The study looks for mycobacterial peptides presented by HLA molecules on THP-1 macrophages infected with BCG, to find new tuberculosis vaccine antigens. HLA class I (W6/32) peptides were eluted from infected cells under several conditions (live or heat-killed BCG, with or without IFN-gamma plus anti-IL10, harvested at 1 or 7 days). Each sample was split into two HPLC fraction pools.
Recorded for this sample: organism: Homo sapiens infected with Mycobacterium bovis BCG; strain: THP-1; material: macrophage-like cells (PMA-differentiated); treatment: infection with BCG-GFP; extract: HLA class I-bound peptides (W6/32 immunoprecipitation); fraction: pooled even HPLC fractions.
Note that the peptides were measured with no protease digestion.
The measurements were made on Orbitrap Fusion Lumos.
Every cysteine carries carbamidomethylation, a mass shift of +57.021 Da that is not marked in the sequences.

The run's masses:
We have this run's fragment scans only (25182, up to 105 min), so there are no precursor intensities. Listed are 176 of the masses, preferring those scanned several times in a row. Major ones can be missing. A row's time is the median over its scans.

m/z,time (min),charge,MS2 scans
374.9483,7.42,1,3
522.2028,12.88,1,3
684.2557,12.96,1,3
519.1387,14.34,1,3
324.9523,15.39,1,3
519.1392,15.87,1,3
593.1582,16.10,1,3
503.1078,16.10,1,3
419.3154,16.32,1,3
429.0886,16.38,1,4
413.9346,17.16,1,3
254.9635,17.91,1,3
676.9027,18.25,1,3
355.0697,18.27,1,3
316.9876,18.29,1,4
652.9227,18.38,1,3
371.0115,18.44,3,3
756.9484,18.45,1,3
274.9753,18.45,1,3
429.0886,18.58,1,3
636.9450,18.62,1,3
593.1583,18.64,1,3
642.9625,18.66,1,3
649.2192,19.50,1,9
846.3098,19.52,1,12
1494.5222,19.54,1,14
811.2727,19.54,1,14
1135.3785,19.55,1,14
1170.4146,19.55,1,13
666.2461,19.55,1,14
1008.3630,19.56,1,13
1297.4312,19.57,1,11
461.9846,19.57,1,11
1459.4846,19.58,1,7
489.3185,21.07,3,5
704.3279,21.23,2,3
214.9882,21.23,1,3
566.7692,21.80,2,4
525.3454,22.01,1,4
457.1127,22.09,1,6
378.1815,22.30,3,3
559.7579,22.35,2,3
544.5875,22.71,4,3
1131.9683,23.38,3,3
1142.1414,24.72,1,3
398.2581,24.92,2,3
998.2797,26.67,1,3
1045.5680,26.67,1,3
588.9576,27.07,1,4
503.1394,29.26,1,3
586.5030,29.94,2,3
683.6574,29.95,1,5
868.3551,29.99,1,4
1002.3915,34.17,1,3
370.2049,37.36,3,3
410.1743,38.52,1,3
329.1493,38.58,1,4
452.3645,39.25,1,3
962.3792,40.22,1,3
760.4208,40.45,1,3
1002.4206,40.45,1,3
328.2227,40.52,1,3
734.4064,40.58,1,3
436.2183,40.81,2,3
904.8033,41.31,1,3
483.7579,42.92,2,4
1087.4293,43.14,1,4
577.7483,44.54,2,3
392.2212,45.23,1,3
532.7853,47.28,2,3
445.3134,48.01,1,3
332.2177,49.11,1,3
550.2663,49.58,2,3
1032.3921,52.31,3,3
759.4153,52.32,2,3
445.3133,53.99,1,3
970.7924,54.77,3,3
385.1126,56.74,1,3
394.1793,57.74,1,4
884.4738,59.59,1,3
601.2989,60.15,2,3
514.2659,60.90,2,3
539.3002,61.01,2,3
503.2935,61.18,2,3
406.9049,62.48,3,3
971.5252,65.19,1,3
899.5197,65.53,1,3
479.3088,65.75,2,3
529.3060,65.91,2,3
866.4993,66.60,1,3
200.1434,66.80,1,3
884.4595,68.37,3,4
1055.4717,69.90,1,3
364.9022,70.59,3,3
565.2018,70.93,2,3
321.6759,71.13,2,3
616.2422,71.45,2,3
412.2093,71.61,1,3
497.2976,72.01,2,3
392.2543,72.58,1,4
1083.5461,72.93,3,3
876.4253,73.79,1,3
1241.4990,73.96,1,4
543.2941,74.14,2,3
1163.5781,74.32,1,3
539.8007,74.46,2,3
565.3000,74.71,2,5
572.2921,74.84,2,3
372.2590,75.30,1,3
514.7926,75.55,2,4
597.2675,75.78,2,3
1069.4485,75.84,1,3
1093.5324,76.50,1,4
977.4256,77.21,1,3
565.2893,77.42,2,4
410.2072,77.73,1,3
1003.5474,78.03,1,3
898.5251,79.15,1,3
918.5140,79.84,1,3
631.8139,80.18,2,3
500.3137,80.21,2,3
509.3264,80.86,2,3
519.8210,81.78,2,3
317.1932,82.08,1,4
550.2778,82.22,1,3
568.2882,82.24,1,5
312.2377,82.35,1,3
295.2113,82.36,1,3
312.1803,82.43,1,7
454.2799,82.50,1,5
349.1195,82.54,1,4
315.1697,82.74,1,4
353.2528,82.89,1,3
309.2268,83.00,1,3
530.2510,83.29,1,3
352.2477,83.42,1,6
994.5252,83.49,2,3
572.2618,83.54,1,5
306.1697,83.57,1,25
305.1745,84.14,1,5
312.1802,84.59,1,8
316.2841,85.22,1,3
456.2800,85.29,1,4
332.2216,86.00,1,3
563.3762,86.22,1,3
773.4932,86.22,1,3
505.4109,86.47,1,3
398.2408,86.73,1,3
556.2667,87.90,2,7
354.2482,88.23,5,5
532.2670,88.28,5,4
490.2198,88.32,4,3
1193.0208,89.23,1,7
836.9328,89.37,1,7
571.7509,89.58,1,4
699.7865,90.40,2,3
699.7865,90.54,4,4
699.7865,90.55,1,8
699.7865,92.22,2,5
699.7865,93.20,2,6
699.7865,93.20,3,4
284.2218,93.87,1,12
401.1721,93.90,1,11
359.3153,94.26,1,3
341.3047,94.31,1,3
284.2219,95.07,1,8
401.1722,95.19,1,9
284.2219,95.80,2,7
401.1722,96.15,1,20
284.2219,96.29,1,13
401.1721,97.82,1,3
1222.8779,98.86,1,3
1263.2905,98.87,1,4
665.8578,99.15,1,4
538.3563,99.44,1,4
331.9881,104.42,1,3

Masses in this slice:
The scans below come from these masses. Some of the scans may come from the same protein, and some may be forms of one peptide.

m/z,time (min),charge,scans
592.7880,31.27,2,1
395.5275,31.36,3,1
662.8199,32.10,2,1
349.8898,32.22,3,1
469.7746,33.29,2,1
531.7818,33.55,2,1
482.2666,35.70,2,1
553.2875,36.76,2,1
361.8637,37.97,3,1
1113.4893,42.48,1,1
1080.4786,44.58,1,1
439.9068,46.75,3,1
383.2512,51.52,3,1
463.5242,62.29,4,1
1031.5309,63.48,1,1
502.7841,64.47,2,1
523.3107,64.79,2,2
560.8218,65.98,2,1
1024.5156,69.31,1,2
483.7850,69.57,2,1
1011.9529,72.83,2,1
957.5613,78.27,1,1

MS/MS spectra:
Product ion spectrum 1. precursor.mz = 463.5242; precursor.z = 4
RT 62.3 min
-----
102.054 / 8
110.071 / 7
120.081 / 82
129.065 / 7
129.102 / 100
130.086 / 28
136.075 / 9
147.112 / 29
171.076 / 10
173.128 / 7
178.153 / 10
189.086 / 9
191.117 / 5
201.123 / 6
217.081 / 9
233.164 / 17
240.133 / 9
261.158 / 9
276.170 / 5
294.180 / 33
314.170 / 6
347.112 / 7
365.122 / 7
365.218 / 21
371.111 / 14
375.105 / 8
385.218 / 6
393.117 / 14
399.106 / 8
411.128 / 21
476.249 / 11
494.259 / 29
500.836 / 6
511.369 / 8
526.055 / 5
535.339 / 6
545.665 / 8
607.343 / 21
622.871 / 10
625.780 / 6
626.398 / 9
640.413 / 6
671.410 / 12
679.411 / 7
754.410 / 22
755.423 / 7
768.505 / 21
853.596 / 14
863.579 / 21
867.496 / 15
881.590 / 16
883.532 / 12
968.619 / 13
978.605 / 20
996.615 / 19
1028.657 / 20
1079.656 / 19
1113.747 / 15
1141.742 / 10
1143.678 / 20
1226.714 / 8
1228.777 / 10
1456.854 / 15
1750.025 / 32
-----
Proposed peptide: TDLRIKEKLFLEAFK 99%
From: IgG receptor FcRn large subunit p51 (FCGRT, P55899, Homo sapiens)
Peaks accounted for:
- 147.112: y1
- 294.180: y2
- 365.218: y3
- 494.259: y4
- 607.343: y5
- 754.410: y6
- 867.496: y7
- 545.665: y13+++
- 1750.025: y14
- 217.081: b2
- 622.871: b10++
- 679.411: b11++
- 129.102: y1-H2O
- 130.086: y1-NH3
- 276.170: y2-H2O
- 476.249: y4-H2O
- 1079.656: b9-H2O
- 1226.714: b10-H2O
- 189.086: a2
- 314.170: internal LEA
- 385.218: internal DLR
- 511.369: internal LRIK
- 102.054: imm(E)
- 120.081: imm(F)

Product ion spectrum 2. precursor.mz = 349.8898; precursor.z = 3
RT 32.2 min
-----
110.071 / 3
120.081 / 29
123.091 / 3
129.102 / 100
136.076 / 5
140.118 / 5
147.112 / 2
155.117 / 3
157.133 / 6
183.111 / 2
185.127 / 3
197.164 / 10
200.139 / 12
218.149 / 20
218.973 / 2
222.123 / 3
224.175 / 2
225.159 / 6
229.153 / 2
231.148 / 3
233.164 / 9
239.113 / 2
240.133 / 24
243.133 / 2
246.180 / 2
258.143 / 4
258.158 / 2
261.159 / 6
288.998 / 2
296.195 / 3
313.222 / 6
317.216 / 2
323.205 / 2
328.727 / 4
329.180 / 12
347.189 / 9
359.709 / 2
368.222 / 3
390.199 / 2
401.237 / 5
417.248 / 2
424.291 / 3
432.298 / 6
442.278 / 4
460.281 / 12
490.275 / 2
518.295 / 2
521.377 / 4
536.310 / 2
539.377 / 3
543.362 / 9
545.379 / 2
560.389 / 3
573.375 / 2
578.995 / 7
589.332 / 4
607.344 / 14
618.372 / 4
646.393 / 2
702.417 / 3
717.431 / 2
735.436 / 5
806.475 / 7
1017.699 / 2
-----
Proposed peptide: KLAKFIEKA 99%
From: Pterin-4-alpha-carbinolamine dehydratase 2 (PCBD2, Q9H0N5, Homo sapiens)
Peaks accounted for:
- 218.149: y2
- 347.189: y3
- 460.281: y4
- 607.344: y5
- 735.436: y6
- 368.222: y6++
- 806.475: y7
- 313.222: b3
- 200.139: y2-H2O
- 329.180: y3-H2O
- 589.332: y5-H2O
- 717.431: y6-H2O
- 359.709: y6-NH3++
- 224.175: b2-H2O
- 225.159: b2-NH3
- 296.195: b3-NH3
- 424.291: b4-NH3
- 390.199: internal FIE
- 518.295: internal KFIE
- 120.081: imm(F)

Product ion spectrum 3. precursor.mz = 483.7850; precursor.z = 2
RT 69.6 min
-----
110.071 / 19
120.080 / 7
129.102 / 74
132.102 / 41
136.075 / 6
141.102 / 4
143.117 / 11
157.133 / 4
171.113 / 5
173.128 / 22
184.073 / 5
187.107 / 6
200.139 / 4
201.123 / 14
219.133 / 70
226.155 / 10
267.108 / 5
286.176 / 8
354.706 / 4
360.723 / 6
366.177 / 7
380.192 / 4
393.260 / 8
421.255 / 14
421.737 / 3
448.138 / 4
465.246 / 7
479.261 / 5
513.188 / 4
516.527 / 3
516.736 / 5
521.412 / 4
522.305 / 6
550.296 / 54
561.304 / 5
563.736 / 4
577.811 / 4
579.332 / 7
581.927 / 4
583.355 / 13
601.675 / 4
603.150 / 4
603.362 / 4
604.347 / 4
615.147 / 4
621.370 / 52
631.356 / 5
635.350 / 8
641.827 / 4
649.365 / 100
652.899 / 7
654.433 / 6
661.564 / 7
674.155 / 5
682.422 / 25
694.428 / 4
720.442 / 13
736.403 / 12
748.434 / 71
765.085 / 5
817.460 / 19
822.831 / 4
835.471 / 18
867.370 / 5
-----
Proposed peptide: GLLHEVVSL 99%
From: DENN domain-containing protein 1B (DENND1B, Q6P3S1, Homo sapiens)
Peaks accounted for:
- 132.102: y1
- 219.133: y2
- 171.113: b2
- 421.255: b4
- 550.296: b5
- 649.365: b6
- 748.434: b7
- 835.471: b8
- 201.123: y2-H2O
- 631.356: b6-H2O
- 817.460: b8-H2O
- 143.117: a2
- 393.260: a4
- 522.305: a5
- 621.370: a6
- 720.442: a7
- 187.107: internal VS
- 267.108: internal HE
- 286.176: internal VVS
- 366.177: internal HEV
- 380.192: internal LHE
- 465.246: internal HEVV
- 479.261: internal LHEV
- 110.071: imm(H)

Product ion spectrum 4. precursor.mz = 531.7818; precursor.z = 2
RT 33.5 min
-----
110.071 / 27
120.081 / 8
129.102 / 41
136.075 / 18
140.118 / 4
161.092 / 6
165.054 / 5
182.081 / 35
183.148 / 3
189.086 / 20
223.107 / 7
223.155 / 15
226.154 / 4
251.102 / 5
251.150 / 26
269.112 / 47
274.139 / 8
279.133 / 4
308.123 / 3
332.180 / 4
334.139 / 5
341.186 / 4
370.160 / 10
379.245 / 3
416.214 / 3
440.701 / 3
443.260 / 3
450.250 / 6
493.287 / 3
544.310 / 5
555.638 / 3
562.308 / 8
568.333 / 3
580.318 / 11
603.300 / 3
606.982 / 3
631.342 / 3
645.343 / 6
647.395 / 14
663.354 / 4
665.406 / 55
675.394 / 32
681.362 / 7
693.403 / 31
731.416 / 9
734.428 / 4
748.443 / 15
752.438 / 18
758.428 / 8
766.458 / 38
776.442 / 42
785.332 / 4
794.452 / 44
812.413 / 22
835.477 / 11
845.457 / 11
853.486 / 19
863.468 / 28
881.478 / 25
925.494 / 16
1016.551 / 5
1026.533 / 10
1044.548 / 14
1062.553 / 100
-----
Proposed peptide: HLKNSITSY 99%
From: Metal-response element-binding transcription factor 2 (MTF2, Q9Y483, Homo sapiens)
Peaks accounted for:
- 182.081: y1
- 269.112: y2
- 370.160: y3
- 812.413: y7
- 925.494: y8
- 251.150: b2
- 379.245: b3
- 493.287: b4
- 580.318: b5
- 693.403: b6
- 794.452: b7
- 881.478: b8
- 251.102: y2-H2O
- 562.308: b5-H2O
- 675.394: b6-H2O
- 776.442: b7-H2O
- 863.468: b8-H2O
- 223.155: a2
- 665.406: a6
- 766.458: a7
- 853.486: a8
- 1062.553: precursor
- 161.092: internal TS-CO
- 189.086: internal TS
- 416.214: internal NSIT
- 443.260: internal LKNS
- 110.071: imm(H)
- 136.075: imm(Y)

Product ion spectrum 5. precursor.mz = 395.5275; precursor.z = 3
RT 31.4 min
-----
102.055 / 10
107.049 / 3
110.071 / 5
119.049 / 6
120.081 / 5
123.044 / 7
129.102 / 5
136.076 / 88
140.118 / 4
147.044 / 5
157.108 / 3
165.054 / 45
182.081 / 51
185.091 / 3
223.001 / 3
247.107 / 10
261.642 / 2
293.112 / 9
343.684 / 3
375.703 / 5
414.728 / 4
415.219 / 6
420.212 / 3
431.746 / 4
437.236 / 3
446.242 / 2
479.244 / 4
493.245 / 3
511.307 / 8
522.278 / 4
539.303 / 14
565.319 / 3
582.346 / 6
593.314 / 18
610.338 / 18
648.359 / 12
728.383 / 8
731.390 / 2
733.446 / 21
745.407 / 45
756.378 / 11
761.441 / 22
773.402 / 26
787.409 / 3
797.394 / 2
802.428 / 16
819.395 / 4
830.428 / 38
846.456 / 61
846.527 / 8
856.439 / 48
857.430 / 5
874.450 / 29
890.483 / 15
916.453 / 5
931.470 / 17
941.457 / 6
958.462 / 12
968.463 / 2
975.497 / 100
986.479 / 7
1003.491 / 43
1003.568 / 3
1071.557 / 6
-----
Proposed peptide: RPREAYTEY 99%
From: VPS9 domain-containing protein 1 (VPS9D1, Q9Y2B5, Homo sapiens)
Peaks accounted for:
- 182.081: y1
- 539.303: b4
- 610.338: b5
- 773.402: b6
- 874.450: b7
- 1003.491: b8
- 293.112: y2-H2O
- 522.278: b4-NH3
- 261.642: b4-NH3++
- 593.314: b5-NH3
- 756.378: b6-NH3
- 856.439: b7-H2O
- 857.430: b7-NH3
- 493.245: b8-H2O++
- 511.307: a4
- 582.346: a5
- 745.407: a6
- 846.456: a7
- 975.497: a8
- 102.055: imm(E)
- 136.076: imm(Y)

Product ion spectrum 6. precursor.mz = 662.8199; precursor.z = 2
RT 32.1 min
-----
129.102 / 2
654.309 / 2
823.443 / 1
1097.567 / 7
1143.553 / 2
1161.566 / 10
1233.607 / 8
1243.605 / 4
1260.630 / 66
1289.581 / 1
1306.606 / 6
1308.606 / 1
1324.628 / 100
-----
Proposed peptide: M(ox)PQEERLSRY 60%
From: Spliceosome RNA helicase DDX39B (DDX39B, Q13838, Homo sapiens), if the peptide is right
Peaks accounted for:
- 823.443: y6
- 1143.553: b9
- 654.309: precursor-NH3++
- 1324.628: precursor

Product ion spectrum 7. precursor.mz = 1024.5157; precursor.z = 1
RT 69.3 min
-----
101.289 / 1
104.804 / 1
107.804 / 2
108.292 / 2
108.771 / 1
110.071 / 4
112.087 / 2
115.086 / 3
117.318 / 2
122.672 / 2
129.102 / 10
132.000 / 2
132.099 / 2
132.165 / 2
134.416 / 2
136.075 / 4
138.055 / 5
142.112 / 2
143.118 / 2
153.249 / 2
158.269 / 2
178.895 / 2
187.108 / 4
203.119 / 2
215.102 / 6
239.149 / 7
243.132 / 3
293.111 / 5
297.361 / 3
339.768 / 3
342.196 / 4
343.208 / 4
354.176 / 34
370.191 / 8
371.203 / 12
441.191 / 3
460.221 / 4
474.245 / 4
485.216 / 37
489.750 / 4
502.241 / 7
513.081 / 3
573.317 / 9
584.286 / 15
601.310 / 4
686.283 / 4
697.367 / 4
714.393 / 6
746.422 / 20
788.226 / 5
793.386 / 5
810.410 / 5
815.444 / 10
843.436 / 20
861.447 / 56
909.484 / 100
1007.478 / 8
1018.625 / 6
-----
Proposed peptide: DVRMVIEY 99%
From: Beta-hexosaminidase subunit beta (HEXB, P07686, Homo sapiens)
Peaks accounted for:
- 810.410: y6
- 909.484: y7
- 215.102: b2
- 371.203: b3
- 502.241: b4
- 601.310: b5
- 714.393: b6
- 843.436: b7
- 293.111: y2-H2O
- 793.386: y6-NH3
- 485.216: b4-NH3
- 584.286: b5-NH3
- 697.367: b6-NH3
- 187.108: a2
- 343.208: a3
- 474.245: a4
- 573.317: a5
- 815.444: a7
- 1007.478: precursor-NH3
- 243.132: internal IE
- 112.087: imm(R-NH3)
- 136.075: imm(Y)

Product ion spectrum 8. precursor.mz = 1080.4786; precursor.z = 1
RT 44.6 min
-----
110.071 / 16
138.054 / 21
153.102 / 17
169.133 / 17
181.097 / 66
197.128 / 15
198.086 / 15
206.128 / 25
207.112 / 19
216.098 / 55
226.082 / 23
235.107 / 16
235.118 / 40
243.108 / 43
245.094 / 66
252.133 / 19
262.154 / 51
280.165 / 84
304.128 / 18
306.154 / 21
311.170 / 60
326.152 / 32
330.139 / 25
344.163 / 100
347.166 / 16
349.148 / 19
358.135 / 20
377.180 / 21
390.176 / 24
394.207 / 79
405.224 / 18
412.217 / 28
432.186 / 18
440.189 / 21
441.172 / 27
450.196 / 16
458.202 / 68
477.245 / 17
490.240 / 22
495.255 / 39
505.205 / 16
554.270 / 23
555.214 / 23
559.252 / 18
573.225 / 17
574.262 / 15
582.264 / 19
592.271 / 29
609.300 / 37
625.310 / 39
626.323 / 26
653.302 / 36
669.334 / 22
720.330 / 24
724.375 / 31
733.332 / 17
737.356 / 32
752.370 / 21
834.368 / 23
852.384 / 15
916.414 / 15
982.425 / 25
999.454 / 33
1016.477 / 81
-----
Proposed peptide: M(ox)PVNTNQNF 98%
From: SCY1-like protein 2 (SCYL2, Q6P3W7, Homo sapiens)
Peaks accounted for:
- 245.094: b2
- 344.163: b3
- 458.202: b4
- 559.252: b5
- 390.176: y3-H2O
- 505.205: y4-NH3
- 916.414: y8-NH3
- 181.097: b2-CH4SO
- 280.165: b3-CH4SO
- 394.207: b4-CH4SO
- 440.189: b4-H2O
- 441.172: b4-NH3
- 495.255: b5-CH4SO
- 609.300: b6-CH4SO
- 737.356: b7-CH4SO
- 1016.477: precursor-CH4SO

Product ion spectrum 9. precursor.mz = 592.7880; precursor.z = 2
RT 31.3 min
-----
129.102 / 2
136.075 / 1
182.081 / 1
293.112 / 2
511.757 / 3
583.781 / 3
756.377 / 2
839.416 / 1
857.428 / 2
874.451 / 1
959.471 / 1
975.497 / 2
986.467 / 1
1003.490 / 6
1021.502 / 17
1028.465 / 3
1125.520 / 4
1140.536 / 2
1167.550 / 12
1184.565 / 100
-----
Same neutral mass as scan 5, at another charge and at about the same time. The peaks in common include scan 5's b7, b8 and y1.
Proposed peptide: RPREAYTEY 90%
From: VPS9 domain-containing protein 1 (VPS9D1, Q9Y2B5, Homo sapiens)
Peaks accounted for:
- 182.081: y1
- 1028.465: y8
- 874.451: b7
- 1003.490: b8
- 293.112: y2-H2O
- 756.377: b6-NH3
- 857.428: b7-NH3
- 986.467: b8-NH3
- 975.497: a8
- 583.781: precursor-H2O++
- 1184.565: precursor
- 136.075: imm(Y)

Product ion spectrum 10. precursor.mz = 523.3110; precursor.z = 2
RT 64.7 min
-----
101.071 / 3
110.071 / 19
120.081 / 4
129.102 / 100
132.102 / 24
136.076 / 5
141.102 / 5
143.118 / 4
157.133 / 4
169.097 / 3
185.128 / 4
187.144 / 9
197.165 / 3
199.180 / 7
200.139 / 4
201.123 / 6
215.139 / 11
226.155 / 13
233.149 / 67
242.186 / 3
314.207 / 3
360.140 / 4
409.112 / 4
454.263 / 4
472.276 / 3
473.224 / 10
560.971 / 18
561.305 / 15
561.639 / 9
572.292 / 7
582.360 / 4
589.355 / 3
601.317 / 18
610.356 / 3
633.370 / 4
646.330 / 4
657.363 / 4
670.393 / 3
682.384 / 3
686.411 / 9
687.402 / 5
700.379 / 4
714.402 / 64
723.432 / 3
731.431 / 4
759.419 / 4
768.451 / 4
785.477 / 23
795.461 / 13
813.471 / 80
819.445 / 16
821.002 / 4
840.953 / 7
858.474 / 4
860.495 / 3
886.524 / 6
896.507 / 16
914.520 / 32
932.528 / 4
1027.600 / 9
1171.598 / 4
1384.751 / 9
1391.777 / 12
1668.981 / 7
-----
Proposed peptide: TLEKELVTL 95%
From: Fanconi anemia group B protein (FANCB, Q8NB91, Homo sapiens)
Peaks accounted for:
- 132.102: y1
- 233.149: y2
- 215.139: b2
- 472.276: b4
- 601.317: b5
- 714.402: b6
- 813.471: b7
- 914.520: b8
- 314.207: y3-H2O
- 454.263: b4-H2O
- 795.461: b7-H2O
- 896.507: b8-H2O
- 187.144: a2
- 686.411: a6
- 785.477: a7
- 886.524: a8
- 201.123: internal VT

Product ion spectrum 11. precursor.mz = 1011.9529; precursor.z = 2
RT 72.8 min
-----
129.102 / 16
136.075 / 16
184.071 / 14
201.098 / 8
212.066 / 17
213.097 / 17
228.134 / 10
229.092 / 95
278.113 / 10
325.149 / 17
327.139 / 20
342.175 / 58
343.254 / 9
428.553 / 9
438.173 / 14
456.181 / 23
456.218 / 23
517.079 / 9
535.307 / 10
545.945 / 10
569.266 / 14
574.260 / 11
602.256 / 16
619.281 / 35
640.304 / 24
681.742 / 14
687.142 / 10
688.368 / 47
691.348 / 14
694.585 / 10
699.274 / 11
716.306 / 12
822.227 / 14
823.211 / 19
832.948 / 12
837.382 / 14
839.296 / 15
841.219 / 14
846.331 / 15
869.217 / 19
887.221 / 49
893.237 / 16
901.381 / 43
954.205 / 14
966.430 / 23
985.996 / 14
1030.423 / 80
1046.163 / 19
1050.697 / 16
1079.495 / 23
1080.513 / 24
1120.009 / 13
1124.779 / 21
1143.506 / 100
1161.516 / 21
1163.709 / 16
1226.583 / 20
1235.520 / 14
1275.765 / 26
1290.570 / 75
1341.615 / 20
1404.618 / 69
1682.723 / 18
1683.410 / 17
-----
Proposed peptide: NNLNYNFLENM(ox)ALENHG 99%
From: Inter-alpha-trypsin inhibitor heavy chain H3 (ITIH3, Q06033, Homo sapiens)
Peaks accounted for:
- 213.097: y2
- 327.139: y3
- 456.181: y4
- 569.266: y5
- 640.304: y6
- 901.381: y8
- 1030.423: y9
- 1143.506: y10
- 1290.570: y11
- 1404.618: y12
- 229.092: b2
- 342.175: b3
- 456.218: b4
- 619.281: b5
- 438.173: y4-H2O
- 837.382: y8-CH4SO
- 966.430: y9-CH4SO
- 1226.583: y11-CH4SO
- 212.066: b2-NH3
- 325.149: b3-NH3
- 602.256: b5-NH3
- 201.098: a2
- 228.134: internal NL
- 278.113: internal NY
- 136.075: imm(Y)

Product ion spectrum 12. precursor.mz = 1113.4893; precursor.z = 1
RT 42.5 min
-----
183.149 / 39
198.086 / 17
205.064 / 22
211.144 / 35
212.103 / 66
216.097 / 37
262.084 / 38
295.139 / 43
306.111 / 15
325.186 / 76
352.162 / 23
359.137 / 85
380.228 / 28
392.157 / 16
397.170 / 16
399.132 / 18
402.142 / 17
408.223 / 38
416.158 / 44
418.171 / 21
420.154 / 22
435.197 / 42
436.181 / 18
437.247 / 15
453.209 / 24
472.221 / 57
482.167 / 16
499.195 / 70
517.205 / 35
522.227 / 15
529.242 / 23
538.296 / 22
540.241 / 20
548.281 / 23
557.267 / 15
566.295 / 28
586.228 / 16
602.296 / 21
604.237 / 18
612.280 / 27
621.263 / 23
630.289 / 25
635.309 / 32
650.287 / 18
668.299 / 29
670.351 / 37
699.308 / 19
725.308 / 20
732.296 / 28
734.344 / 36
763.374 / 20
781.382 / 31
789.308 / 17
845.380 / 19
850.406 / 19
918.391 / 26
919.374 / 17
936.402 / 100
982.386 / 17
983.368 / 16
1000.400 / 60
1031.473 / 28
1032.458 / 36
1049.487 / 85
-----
Proposed peptide: LPNM(ox)GTSQSY 98%
From: BBSome complex assembly protein BBS10 (BBS10, Q8TAM1, Homo sapiens)
Peaks accounted for:
- 397.170: y3
- 789.308: y7
- 1000.400: y9
- 211.144: b2
- 325.186: b3
- 472.221: b4
- 529.242: b5
- 630.289: b6
- 845.380: b8
- 725.308: y7-CH4SO
- 936.402: y9-CH4SO
- 982.386: y9-H2O
- 983.368: y9-NH3
- 408.223: b4-CH4SO
- 566.295: b6-CH4SO
- 612.280: b6-H2O
- 699.308: b7-H2O
- 781.382: b8-CH4SO
- 183.149: a2
- 602.296: a6
- 1049.487: precursor-CH4SO
- 306.111: internal M(ox)GT
- 359.137: internal PNM(ox)
- 416.158: internal PNM(ox)G
- 420.154: internal NM(ox)GT
- 517.205: internal PNM(ox)GT
- 604.237: internal PNM(ox)GTS

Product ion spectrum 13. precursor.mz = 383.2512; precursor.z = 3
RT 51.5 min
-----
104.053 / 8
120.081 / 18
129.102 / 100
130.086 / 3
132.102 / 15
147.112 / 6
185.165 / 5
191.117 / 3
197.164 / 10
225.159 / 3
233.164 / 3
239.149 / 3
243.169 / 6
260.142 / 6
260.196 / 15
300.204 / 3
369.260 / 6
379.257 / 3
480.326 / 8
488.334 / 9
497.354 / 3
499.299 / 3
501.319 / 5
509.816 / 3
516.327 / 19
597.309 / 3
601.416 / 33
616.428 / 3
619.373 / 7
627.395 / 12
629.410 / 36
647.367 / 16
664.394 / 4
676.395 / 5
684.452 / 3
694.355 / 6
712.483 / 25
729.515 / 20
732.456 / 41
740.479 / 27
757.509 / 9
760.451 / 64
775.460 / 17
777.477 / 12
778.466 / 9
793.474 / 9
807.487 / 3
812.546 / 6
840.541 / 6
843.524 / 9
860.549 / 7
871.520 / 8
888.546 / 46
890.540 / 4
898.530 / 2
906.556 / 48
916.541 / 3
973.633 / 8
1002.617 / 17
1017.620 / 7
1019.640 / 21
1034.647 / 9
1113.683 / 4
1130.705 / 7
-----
Proposed peptide: KLVRFLMKL 99%
From: Small nuclear ribonucleoprotein Sm D1 (SNRPD1, P62314, Homo sapiens)
Peaks accounted for:
- 132.102: y1
- 260.196: y2
- 807.487: y6
- 906.556: y7
- 1019.640: y8
- 497.354: b4
- 757.509: b6
- 379.257: b6++
- 888.546: b7
- 243.169: y2-NH3
- 1002.617: y8-NH3
- 225.159: b2-NH3
- 480.326: b4-NH3
- 627.395: b5-NH3
- 740.479: b6-NH3
- 871.520: b7-NH3
- 729.515: a6
- 860.549: a7
- 369.260: internal LVR
- 516.327: internal LVRF
- 104.053: imm(M)
- 120.081: imm(F)

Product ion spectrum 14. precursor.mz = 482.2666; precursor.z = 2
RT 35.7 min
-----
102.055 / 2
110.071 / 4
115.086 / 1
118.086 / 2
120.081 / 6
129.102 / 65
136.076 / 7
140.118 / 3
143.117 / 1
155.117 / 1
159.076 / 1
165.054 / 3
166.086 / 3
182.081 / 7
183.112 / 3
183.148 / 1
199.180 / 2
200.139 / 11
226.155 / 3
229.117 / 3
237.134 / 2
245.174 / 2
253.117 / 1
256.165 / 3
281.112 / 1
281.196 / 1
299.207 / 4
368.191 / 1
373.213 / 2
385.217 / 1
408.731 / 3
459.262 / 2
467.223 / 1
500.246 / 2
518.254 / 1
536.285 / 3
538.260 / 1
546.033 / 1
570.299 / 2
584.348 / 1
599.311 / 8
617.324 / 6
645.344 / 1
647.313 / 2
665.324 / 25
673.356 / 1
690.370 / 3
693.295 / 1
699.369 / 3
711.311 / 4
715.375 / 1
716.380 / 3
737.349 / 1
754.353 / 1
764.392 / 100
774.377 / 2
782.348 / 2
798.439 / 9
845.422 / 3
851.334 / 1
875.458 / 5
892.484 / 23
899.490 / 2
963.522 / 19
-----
Proposed peptide: AKVERVDF 95%
From: Serpin B7 (SERPINB7, O75635, Homo sapiens)
Peaks accounted for:
- 166.086: y1
- 281.112: y2
- 536.285: y4
- 665.324: y5
- 764.392: y6
- 892.484: y7
- 200.139: b2
- 299.207: b3
- 584.348: b5
- 798.439: b7
- 647.313: y5-H2O
- 875.458: y7-NH3
- 183.112: b2-NH3
- 281.196: b3-H2O
- 963.522: precursor
- 229.117: internal VE
- 385.217: internal VER
- 500.246: internal ERVD
- 102.055: imm(E)
- 120.081: imm(F)

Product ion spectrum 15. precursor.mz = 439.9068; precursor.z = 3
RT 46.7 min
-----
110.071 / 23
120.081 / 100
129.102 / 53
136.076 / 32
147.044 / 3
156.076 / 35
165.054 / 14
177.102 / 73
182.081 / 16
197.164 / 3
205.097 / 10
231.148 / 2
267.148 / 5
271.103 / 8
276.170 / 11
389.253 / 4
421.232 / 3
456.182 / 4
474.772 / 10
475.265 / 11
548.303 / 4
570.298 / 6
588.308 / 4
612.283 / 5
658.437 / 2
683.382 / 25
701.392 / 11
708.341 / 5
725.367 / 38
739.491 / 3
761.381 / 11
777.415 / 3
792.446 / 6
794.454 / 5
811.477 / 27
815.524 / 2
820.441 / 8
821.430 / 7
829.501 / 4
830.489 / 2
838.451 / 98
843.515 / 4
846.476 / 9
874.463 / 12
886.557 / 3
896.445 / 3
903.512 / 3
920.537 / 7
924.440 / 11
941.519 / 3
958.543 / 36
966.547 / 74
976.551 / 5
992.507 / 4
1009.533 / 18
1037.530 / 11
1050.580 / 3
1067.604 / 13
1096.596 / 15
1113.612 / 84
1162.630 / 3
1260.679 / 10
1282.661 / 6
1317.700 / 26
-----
Proposed peptide: GFFKILRGQDH 99%
From: Cathepsin B (CTSB, P07858, Homo sapiens)
Peaks accounted for:
- 156.076: y1
- 271.103: y2
- 456.182: y4
- 612.283: y5
- 725.367: y6
- 838.451: y7
- 966.547: y8
- 1113.612: y9
- 1260.679: y10
- 205.097: b2
- 1162.630: b10
- 708.341: y6-NH3
- 820.441: y7-H2O
- 821.430: y7-NH3
- 474.772: y8-H2O++
- 475.265: y8-NH3++
- 1096.596: y9-NH3
- 548.303: y9-H2O++
- 177.102: a2
- 1317.700: precursor
- 276.170: internal FK
- 389.253: internal FKI
- 110.071: imm(H)
- 120.081: imm(F)

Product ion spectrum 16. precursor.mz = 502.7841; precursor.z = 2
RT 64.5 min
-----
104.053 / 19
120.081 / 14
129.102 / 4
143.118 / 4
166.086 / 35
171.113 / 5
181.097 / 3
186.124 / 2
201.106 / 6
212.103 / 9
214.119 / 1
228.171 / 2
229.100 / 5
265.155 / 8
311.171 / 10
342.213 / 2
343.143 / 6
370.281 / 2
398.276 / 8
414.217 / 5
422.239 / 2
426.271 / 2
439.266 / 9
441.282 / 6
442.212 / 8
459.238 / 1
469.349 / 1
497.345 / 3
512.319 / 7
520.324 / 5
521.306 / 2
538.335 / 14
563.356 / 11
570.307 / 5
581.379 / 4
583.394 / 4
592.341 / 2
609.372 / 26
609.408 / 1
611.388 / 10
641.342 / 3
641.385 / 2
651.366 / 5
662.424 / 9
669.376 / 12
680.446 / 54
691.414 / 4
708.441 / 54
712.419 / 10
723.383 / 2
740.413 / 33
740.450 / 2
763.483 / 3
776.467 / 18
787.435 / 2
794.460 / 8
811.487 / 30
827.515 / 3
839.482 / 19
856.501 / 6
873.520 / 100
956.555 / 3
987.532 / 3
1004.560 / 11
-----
Proposed peptide: MPNVKVAVF 99%
From: Spliceosome RNA helicase DDX39B (DDX39B, Q13838, Homo sapiens)
Peaks accounted for:
- 166.086: y1
- 265.155: y2
- 563.356: y5
- 662.424: y6
- 776.467: y7
- 873.520: y8
- 229.100: b2
- 343.143: b3
- 442.212: b4
- 570.307: b5
- 669.376: b6
- 740.413: b7
- 839.482: b8
- 856.501: y8-NH3
- 651.366: b6-H2O
- 723.383: b7-NH3
- 201.106: a2
- 414.217: a4
- 641.385: a6
- 712.419: a7
- 811.487: a8
- 1004.560: precursor
- 143.118: internal VA-CO
- 171.113: internal VA
- 186.124: internal NV-CO
- 212.103: internal PN
- 214.119: internal NV
- 228.171: internal VK
- 311.171: internal PNV
- 342.213: internal NVK
- 398.276: internal VKVA
- 439.266: internal PNVK
- 441.282: internal NVKV
- 538.335: internal PNVKV
- 609.372: internal PNVKVA
- 104.053: imm(M)
- 120.081: imm(F)

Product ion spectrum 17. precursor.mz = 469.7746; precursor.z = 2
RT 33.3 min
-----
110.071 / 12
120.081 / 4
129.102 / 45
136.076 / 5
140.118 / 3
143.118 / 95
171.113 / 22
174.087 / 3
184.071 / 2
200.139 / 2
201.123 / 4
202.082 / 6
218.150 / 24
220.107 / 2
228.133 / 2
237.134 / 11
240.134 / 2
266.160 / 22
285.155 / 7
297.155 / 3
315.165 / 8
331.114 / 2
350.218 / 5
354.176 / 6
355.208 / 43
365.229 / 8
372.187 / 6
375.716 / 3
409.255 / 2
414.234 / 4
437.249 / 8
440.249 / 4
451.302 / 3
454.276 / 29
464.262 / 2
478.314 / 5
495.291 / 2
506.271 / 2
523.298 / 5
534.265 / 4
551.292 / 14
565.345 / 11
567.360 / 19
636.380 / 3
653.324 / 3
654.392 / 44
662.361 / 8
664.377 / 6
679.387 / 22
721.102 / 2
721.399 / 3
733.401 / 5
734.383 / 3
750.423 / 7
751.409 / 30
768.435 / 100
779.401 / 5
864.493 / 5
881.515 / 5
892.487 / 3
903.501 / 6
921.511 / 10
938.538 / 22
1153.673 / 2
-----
Proposed peptide: GLNSIVHKA 99%
From: Sterile alpha motif domain-containing protein 9-like (SAMD9L, Q8IVG5, Homo sapiens)
Peaks accounted for:
- 218.150: y2
- 355.208: y3
- 454.276: y4
- 567.360: y5
- 654.392: y6
- 768.435: y7
- 881.515: y8
- 171.113: b2
- 285.155: b3
- 372.187: b4
- 721.399: b7
- 200.139: y2-H2O
- 201.123: y2-NH3
- 437.249: y4-NH3
- 636.380: y6-H2O
- 750.423: y7-H2O
- 751.409: y7-NH3
- 375.716: y7-H2O++
- 864.493: y8-NH3
- 354.176: b4-H2O
- 143.118: a2
- 938.538: precursor
- 174.087: internal NS-CO
- 184.071: internal NS-H2O
- 202.082: internal NS
- 228.133: internal LN
- 237.134: internal VH
- 266.160: internal HK
- 297.155: internal LNS-H2O
- 315.165: internal LNS
- 350.218: internal IVH
- 365.229: internal VHK
- 414.234: internal NSIV
- 478.314: internal IVHK
- 110.071: imm(H)

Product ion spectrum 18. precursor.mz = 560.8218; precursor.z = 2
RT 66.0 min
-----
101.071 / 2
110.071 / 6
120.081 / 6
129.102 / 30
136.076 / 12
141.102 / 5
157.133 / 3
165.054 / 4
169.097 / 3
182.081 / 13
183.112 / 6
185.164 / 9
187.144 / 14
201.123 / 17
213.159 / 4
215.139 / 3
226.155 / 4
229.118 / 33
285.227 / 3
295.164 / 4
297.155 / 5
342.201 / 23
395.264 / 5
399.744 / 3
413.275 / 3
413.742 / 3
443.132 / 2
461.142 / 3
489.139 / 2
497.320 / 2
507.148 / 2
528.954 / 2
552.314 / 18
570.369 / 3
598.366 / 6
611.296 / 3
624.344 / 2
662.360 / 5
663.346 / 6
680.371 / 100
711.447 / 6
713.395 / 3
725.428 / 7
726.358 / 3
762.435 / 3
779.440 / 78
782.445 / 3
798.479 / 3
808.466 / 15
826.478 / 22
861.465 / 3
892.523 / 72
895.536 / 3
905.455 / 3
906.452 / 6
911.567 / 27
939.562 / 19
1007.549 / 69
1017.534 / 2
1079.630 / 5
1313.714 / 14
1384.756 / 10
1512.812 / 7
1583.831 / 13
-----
Proposed peptide: LDLVQRTLY 99%
From: Zinc finger protein 606 (ZNF606, Q8WXB4, Homo sapiens)
Peaks accounted for:
- 182.081: y1
- 295.164: y2
- 552.314: y4
- 680.371: y5
- 779.440: y6
- 892.523: y7
- 1007.549: y8
- 229.118: b2
- 342.201: b3
- 725.428: b6
- 826.478: b7
- 413.742: b7++
- 939.562: b8
- 662.360: y5-H2O
- 663.346: y5-NH3
- 808.466: b7-H2O
- 201.123: a2
- 798.479: a7
- 911.567: a8
- 185.164: internal LV-CO
- 187.144: internal TL-CO
- 213.159: internal LV
- 215.139: internal TL
- 497.320: internal LVQR
- 101.071: imm(Q)
- 136.076: imm(Y)

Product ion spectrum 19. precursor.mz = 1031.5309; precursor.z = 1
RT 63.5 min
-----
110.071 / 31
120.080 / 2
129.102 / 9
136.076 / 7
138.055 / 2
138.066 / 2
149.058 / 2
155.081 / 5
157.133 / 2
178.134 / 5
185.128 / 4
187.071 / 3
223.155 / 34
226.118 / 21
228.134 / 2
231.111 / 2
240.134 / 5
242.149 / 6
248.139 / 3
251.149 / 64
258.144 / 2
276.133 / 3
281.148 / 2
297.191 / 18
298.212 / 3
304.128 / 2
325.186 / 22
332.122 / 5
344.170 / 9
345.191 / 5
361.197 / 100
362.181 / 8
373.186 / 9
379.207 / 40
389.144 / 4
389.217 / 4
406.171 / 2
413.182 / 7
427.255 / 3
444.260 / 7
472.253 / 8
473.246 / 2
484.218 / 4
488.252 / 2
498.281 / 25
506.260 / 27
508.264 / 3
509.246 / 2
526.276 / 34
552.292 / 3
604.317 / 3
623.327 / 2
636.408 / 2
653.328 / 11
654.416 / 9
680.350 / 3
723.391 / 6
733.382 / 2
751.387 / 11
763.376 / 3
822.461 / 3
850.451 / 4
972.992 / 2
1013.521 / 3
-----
Proposed peptide: HLQFPGAVY 99%
From: Caspase-9 (CASP9, P55211, Homo sapiens)
Peaks accounted for:
- 281.148: y2
- 506.260: y5
- 653.328: y6
- 251.149: b2
- 379.207: b3
- 526.276: b4
- 623.327: b5
- 680.350: b6
- 751.387: b7
- 850.451: b8
- 508.264: b4-H2O
- 509.246: b4-NH3
- 733.382: b7-H2O
- 223.155: a2
- 498.281: a4
- 723.391: a7
- 822.461: a8
- 1013.521: precursor-H2O
- 155.081: internal PG
- 226.118: internal PGA
- 228.134: internal GAV
- 242.149: internal LQ
- 248.139: internal QF-CO
- 276.133: internal QF
- 325.186: internal PGAV
- 373.186: internal QFP
- 389.217: internal LQF
- 110.071: imm(H)
- 120.080: imm(F)
- 136.076: imm(Y)

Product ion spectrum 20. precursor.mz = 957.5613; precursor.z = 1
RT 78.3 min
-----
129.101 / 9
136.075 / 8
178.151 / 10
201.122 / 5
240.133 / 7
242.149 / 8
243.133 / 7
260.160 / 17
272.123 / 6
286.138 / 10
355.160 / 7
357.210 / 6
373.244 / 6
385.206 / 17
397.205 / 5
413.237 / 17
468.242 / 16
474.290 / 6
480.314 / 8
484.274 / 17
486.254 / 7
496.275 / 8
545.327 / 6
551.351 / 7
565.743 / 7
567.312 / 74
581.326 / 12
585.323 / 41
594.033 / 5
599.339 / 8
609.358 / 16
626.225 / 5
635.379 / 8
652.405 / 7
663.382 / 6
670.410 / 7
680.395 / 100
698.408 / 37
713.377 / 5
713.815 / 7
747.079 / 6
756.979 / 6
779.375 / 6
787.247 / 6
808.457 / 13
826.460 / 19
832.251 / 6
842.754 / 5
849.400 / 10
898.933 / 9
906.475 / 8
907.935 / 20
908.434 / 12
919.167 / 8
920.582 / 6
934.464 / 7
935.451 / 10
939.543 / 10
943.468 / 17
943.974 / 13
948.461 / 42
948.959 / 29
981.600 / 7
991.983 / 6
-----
Proposed peptide: VLAEATIQL 99%
From: Probable E3 ubiquitin-protein ligase HERC1 (HERC1, Q15751, Homo sapiens)
Peaks accounted for:
- 260.160: y2
- 373.244: y3
- 474.290: y4
- 545.327: y5
- 413.237: b4
- 484.274: b5
- 585.323: b6
- 698.408: b7
- 826.460: b8
- 242.149: y2-H2O
- 567.312: b6-H2O
- 680.395: b7-H2O
- 808.457: b8-H2O
- 670.410: a7
- 939.543: precursor-H2O
- 272.123: internal AEA
- 385.206: internal LAEA

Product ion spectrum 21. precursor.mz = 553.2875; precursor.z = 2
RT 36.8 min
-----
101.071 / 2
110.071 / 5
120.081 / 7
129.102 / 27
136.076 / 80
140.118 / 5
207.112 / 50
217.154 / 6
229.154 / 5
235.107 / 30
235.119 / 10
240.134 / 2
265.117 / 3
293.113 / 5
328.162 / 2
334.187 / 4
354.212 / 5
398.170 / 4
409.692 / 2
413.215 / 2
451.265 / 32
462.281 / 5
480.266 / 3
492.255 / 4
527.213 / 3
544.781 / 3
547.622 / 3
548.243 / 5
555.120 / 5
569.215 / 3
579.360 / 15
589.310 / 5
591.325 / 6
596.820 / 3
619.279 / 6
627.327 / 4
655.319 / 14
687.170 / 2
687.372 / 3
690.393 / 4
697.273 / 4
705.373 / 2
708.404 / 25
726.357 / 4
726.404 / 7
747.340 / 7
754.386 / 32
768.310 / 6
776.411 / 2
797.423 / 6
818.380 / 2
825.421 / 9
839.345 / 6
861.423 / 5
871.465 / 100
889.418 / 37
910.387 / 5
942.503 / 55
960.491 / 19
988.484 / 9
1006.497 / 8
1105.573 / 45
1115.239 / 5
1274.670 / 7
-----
Proposed peptide: YAYEKPHVV 99%
From: Probable E3 ubiquitin-protein ligase HERC1 (HERC1, Q15751, Homo sapiens)
Peaks accounted for:
- 217.154: y2
- 354.212: y3
- 451.265: y4
- 579.360: y5
- 708.404: y6
- 871.465: y7
- 942.503: y8
- 235.107: b2
- 398.170: b3
- 527.213: b4
- 889.418: b7
- 988.484: b8
- 690.393: y6-H2O
- 207.112: a2
- 861.423: a7
- 960.491: a8
- 1105.573: precursor
- 235.119: internal PH
- 265.117: internal YE-CO
- 293.113: internal YE
- 334.187: internal PHV
- 462.281: internal KPHV
- 492.255: internal EKPH
- 110.071: imm(H)
- 136.076: imm(Y)

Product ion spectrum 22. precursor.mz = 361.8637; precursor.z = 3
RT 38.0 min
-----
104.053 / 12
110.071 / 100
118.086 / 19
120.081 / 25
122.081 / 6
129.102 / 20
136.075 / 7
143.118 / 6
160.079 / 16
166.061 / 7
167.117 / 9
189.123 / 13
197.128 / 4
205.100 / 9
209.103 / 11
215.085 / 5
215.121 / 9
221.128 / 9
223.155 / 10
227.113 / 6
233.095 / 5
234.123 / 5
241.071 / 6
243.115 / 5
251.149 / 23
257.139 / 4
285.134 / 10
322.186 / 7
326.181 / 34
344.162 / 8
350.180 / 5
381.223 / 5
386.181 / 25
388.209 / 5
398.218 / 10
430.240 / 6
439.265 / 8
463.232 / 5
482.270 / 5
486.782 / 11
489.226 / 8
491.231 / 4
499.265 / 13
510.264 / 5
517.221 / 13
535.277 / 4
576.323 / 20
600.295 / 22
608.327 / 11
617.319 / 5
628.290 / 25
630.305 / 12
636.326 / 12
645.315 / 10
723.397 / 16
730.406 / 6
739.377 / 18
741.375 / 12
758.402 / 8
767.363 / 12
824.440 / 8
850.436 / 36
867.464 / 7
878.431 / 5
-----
Proposed peptide: KMTFHIHAV 99%
From: Dynein axonemal assembly factor 9 (DNAAF9, Q5TEA3, Homo sapiens)
Peaks accounted for:
- 118.086: y1
- 189.123: y2
- 326.181: y3
- 439.265: y4
- 576.323: y5
- 723.397: y6
- 824.440: y7
- 645.315: b5
- 758.402: b6
- 243.115: b2-NH3
- 344.162: b3-NH3
- 491.231: b4-NH3
- 628.290: b5-NH3
- 741.375: b6-NH3
- 878.431: b7-NH3
- 617.319: a5
- 730.406: a6
- 205.100: internal MT-CO
- 209.103: internal HA
- 215.085: internal MT-H2O
- 223.155: internal HI-CO
- 233.095: internal MT
- 251.149: internal HI
- 257.139: internal FH-CO
- 285.134: internal FH
- 322.186: internal IHA
- 386.181: internal TFH
- 388.209: internal HIH
- 398.218: internal FHI
- 499.265: internal TFHI
- 517.221: internal MTFH
- 535.277: internal FHIH
- 104.053: imm(M)
- 110.071: imm(H)
- 120.081: imm(F)

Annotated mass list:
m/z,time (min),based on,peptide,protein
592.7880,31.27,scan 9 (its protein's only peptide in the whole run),RPREAYTEY,VPS9D1 (rests on one peptide)
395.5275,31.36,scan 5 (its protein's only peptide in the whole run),RPREAYTEY,VPS9D1 (rests on one peptide)
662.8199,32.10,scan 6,M(ox)PQEERLSRY (uncertain),"DDX39B, if the peptide is right"
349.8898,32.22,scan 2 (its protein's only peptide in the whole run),KLAKFIEKA,PCBD2 (rests on one peptide)
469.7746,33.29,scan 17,GLNSIVHKA,SAMD9L
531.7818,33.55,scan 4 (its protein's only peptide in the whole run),HLKNSITSY,MTF2 (rests on one peptide)
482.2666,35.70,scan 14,AKVERVDF,SERPINB7
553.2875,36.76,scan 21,YAYEKPHVV,HERC1
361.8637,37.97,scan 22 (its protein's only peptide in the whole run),KMTFHIHAV,DNAAF9 (rests on one peptide)
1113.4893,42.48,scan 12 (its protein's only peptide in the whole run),LPNM(ox)GTSQSY,BBS10 (rests on one peptide)
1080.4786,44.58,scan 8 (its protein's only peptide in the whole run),M(ox)PVNTNQNF,SCYL2 (rests on one peptide)
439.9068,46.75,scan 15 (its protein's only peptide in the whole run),GFFKILRGQDH,CTSB (rests on one peptide)
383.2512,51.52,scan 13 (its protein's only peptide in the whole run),KLVRFLMKL,SNRPD1 (rests on one peptide)
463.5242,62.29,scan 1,TDLRIKEKLFLEAFK,FCGRT
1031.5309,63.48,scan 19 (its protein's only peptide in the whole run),HLQFPGAVY,CASP9 (rests on one peptide)
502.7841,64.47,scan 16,MPNVKVAVF,DDX39B
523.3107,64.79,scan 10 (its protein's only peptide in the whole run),TLEKELVTL,FANCB (rests on one peptide)
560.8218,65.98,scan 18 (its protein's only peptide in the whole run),LDLVQRTLY,ZNF606 (rests on one peptide)
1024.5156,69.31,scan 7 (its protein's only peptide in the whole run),DVRMVIEY,HEXB (rests on one peptide)
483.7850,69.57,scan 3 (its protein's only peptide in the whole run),GLLHEVVSL,DENND1B (rests on one peptide)
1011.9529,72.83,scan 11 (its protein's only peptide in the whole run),NNLNYNFLENM(ox)ALENHG,ITIH3 (rests on one peptide)
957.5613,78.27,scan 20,VLAEATIQL,HERC1

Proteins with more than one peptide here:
- Scans 20 and 21: 2 peptides of Probable E3 ubiquitin-protein ligase HERC1 (HERC1, Q15751, Homo sapiens). These scans cover residues 2211-2219 and 3865-3873 of its 4861 residues.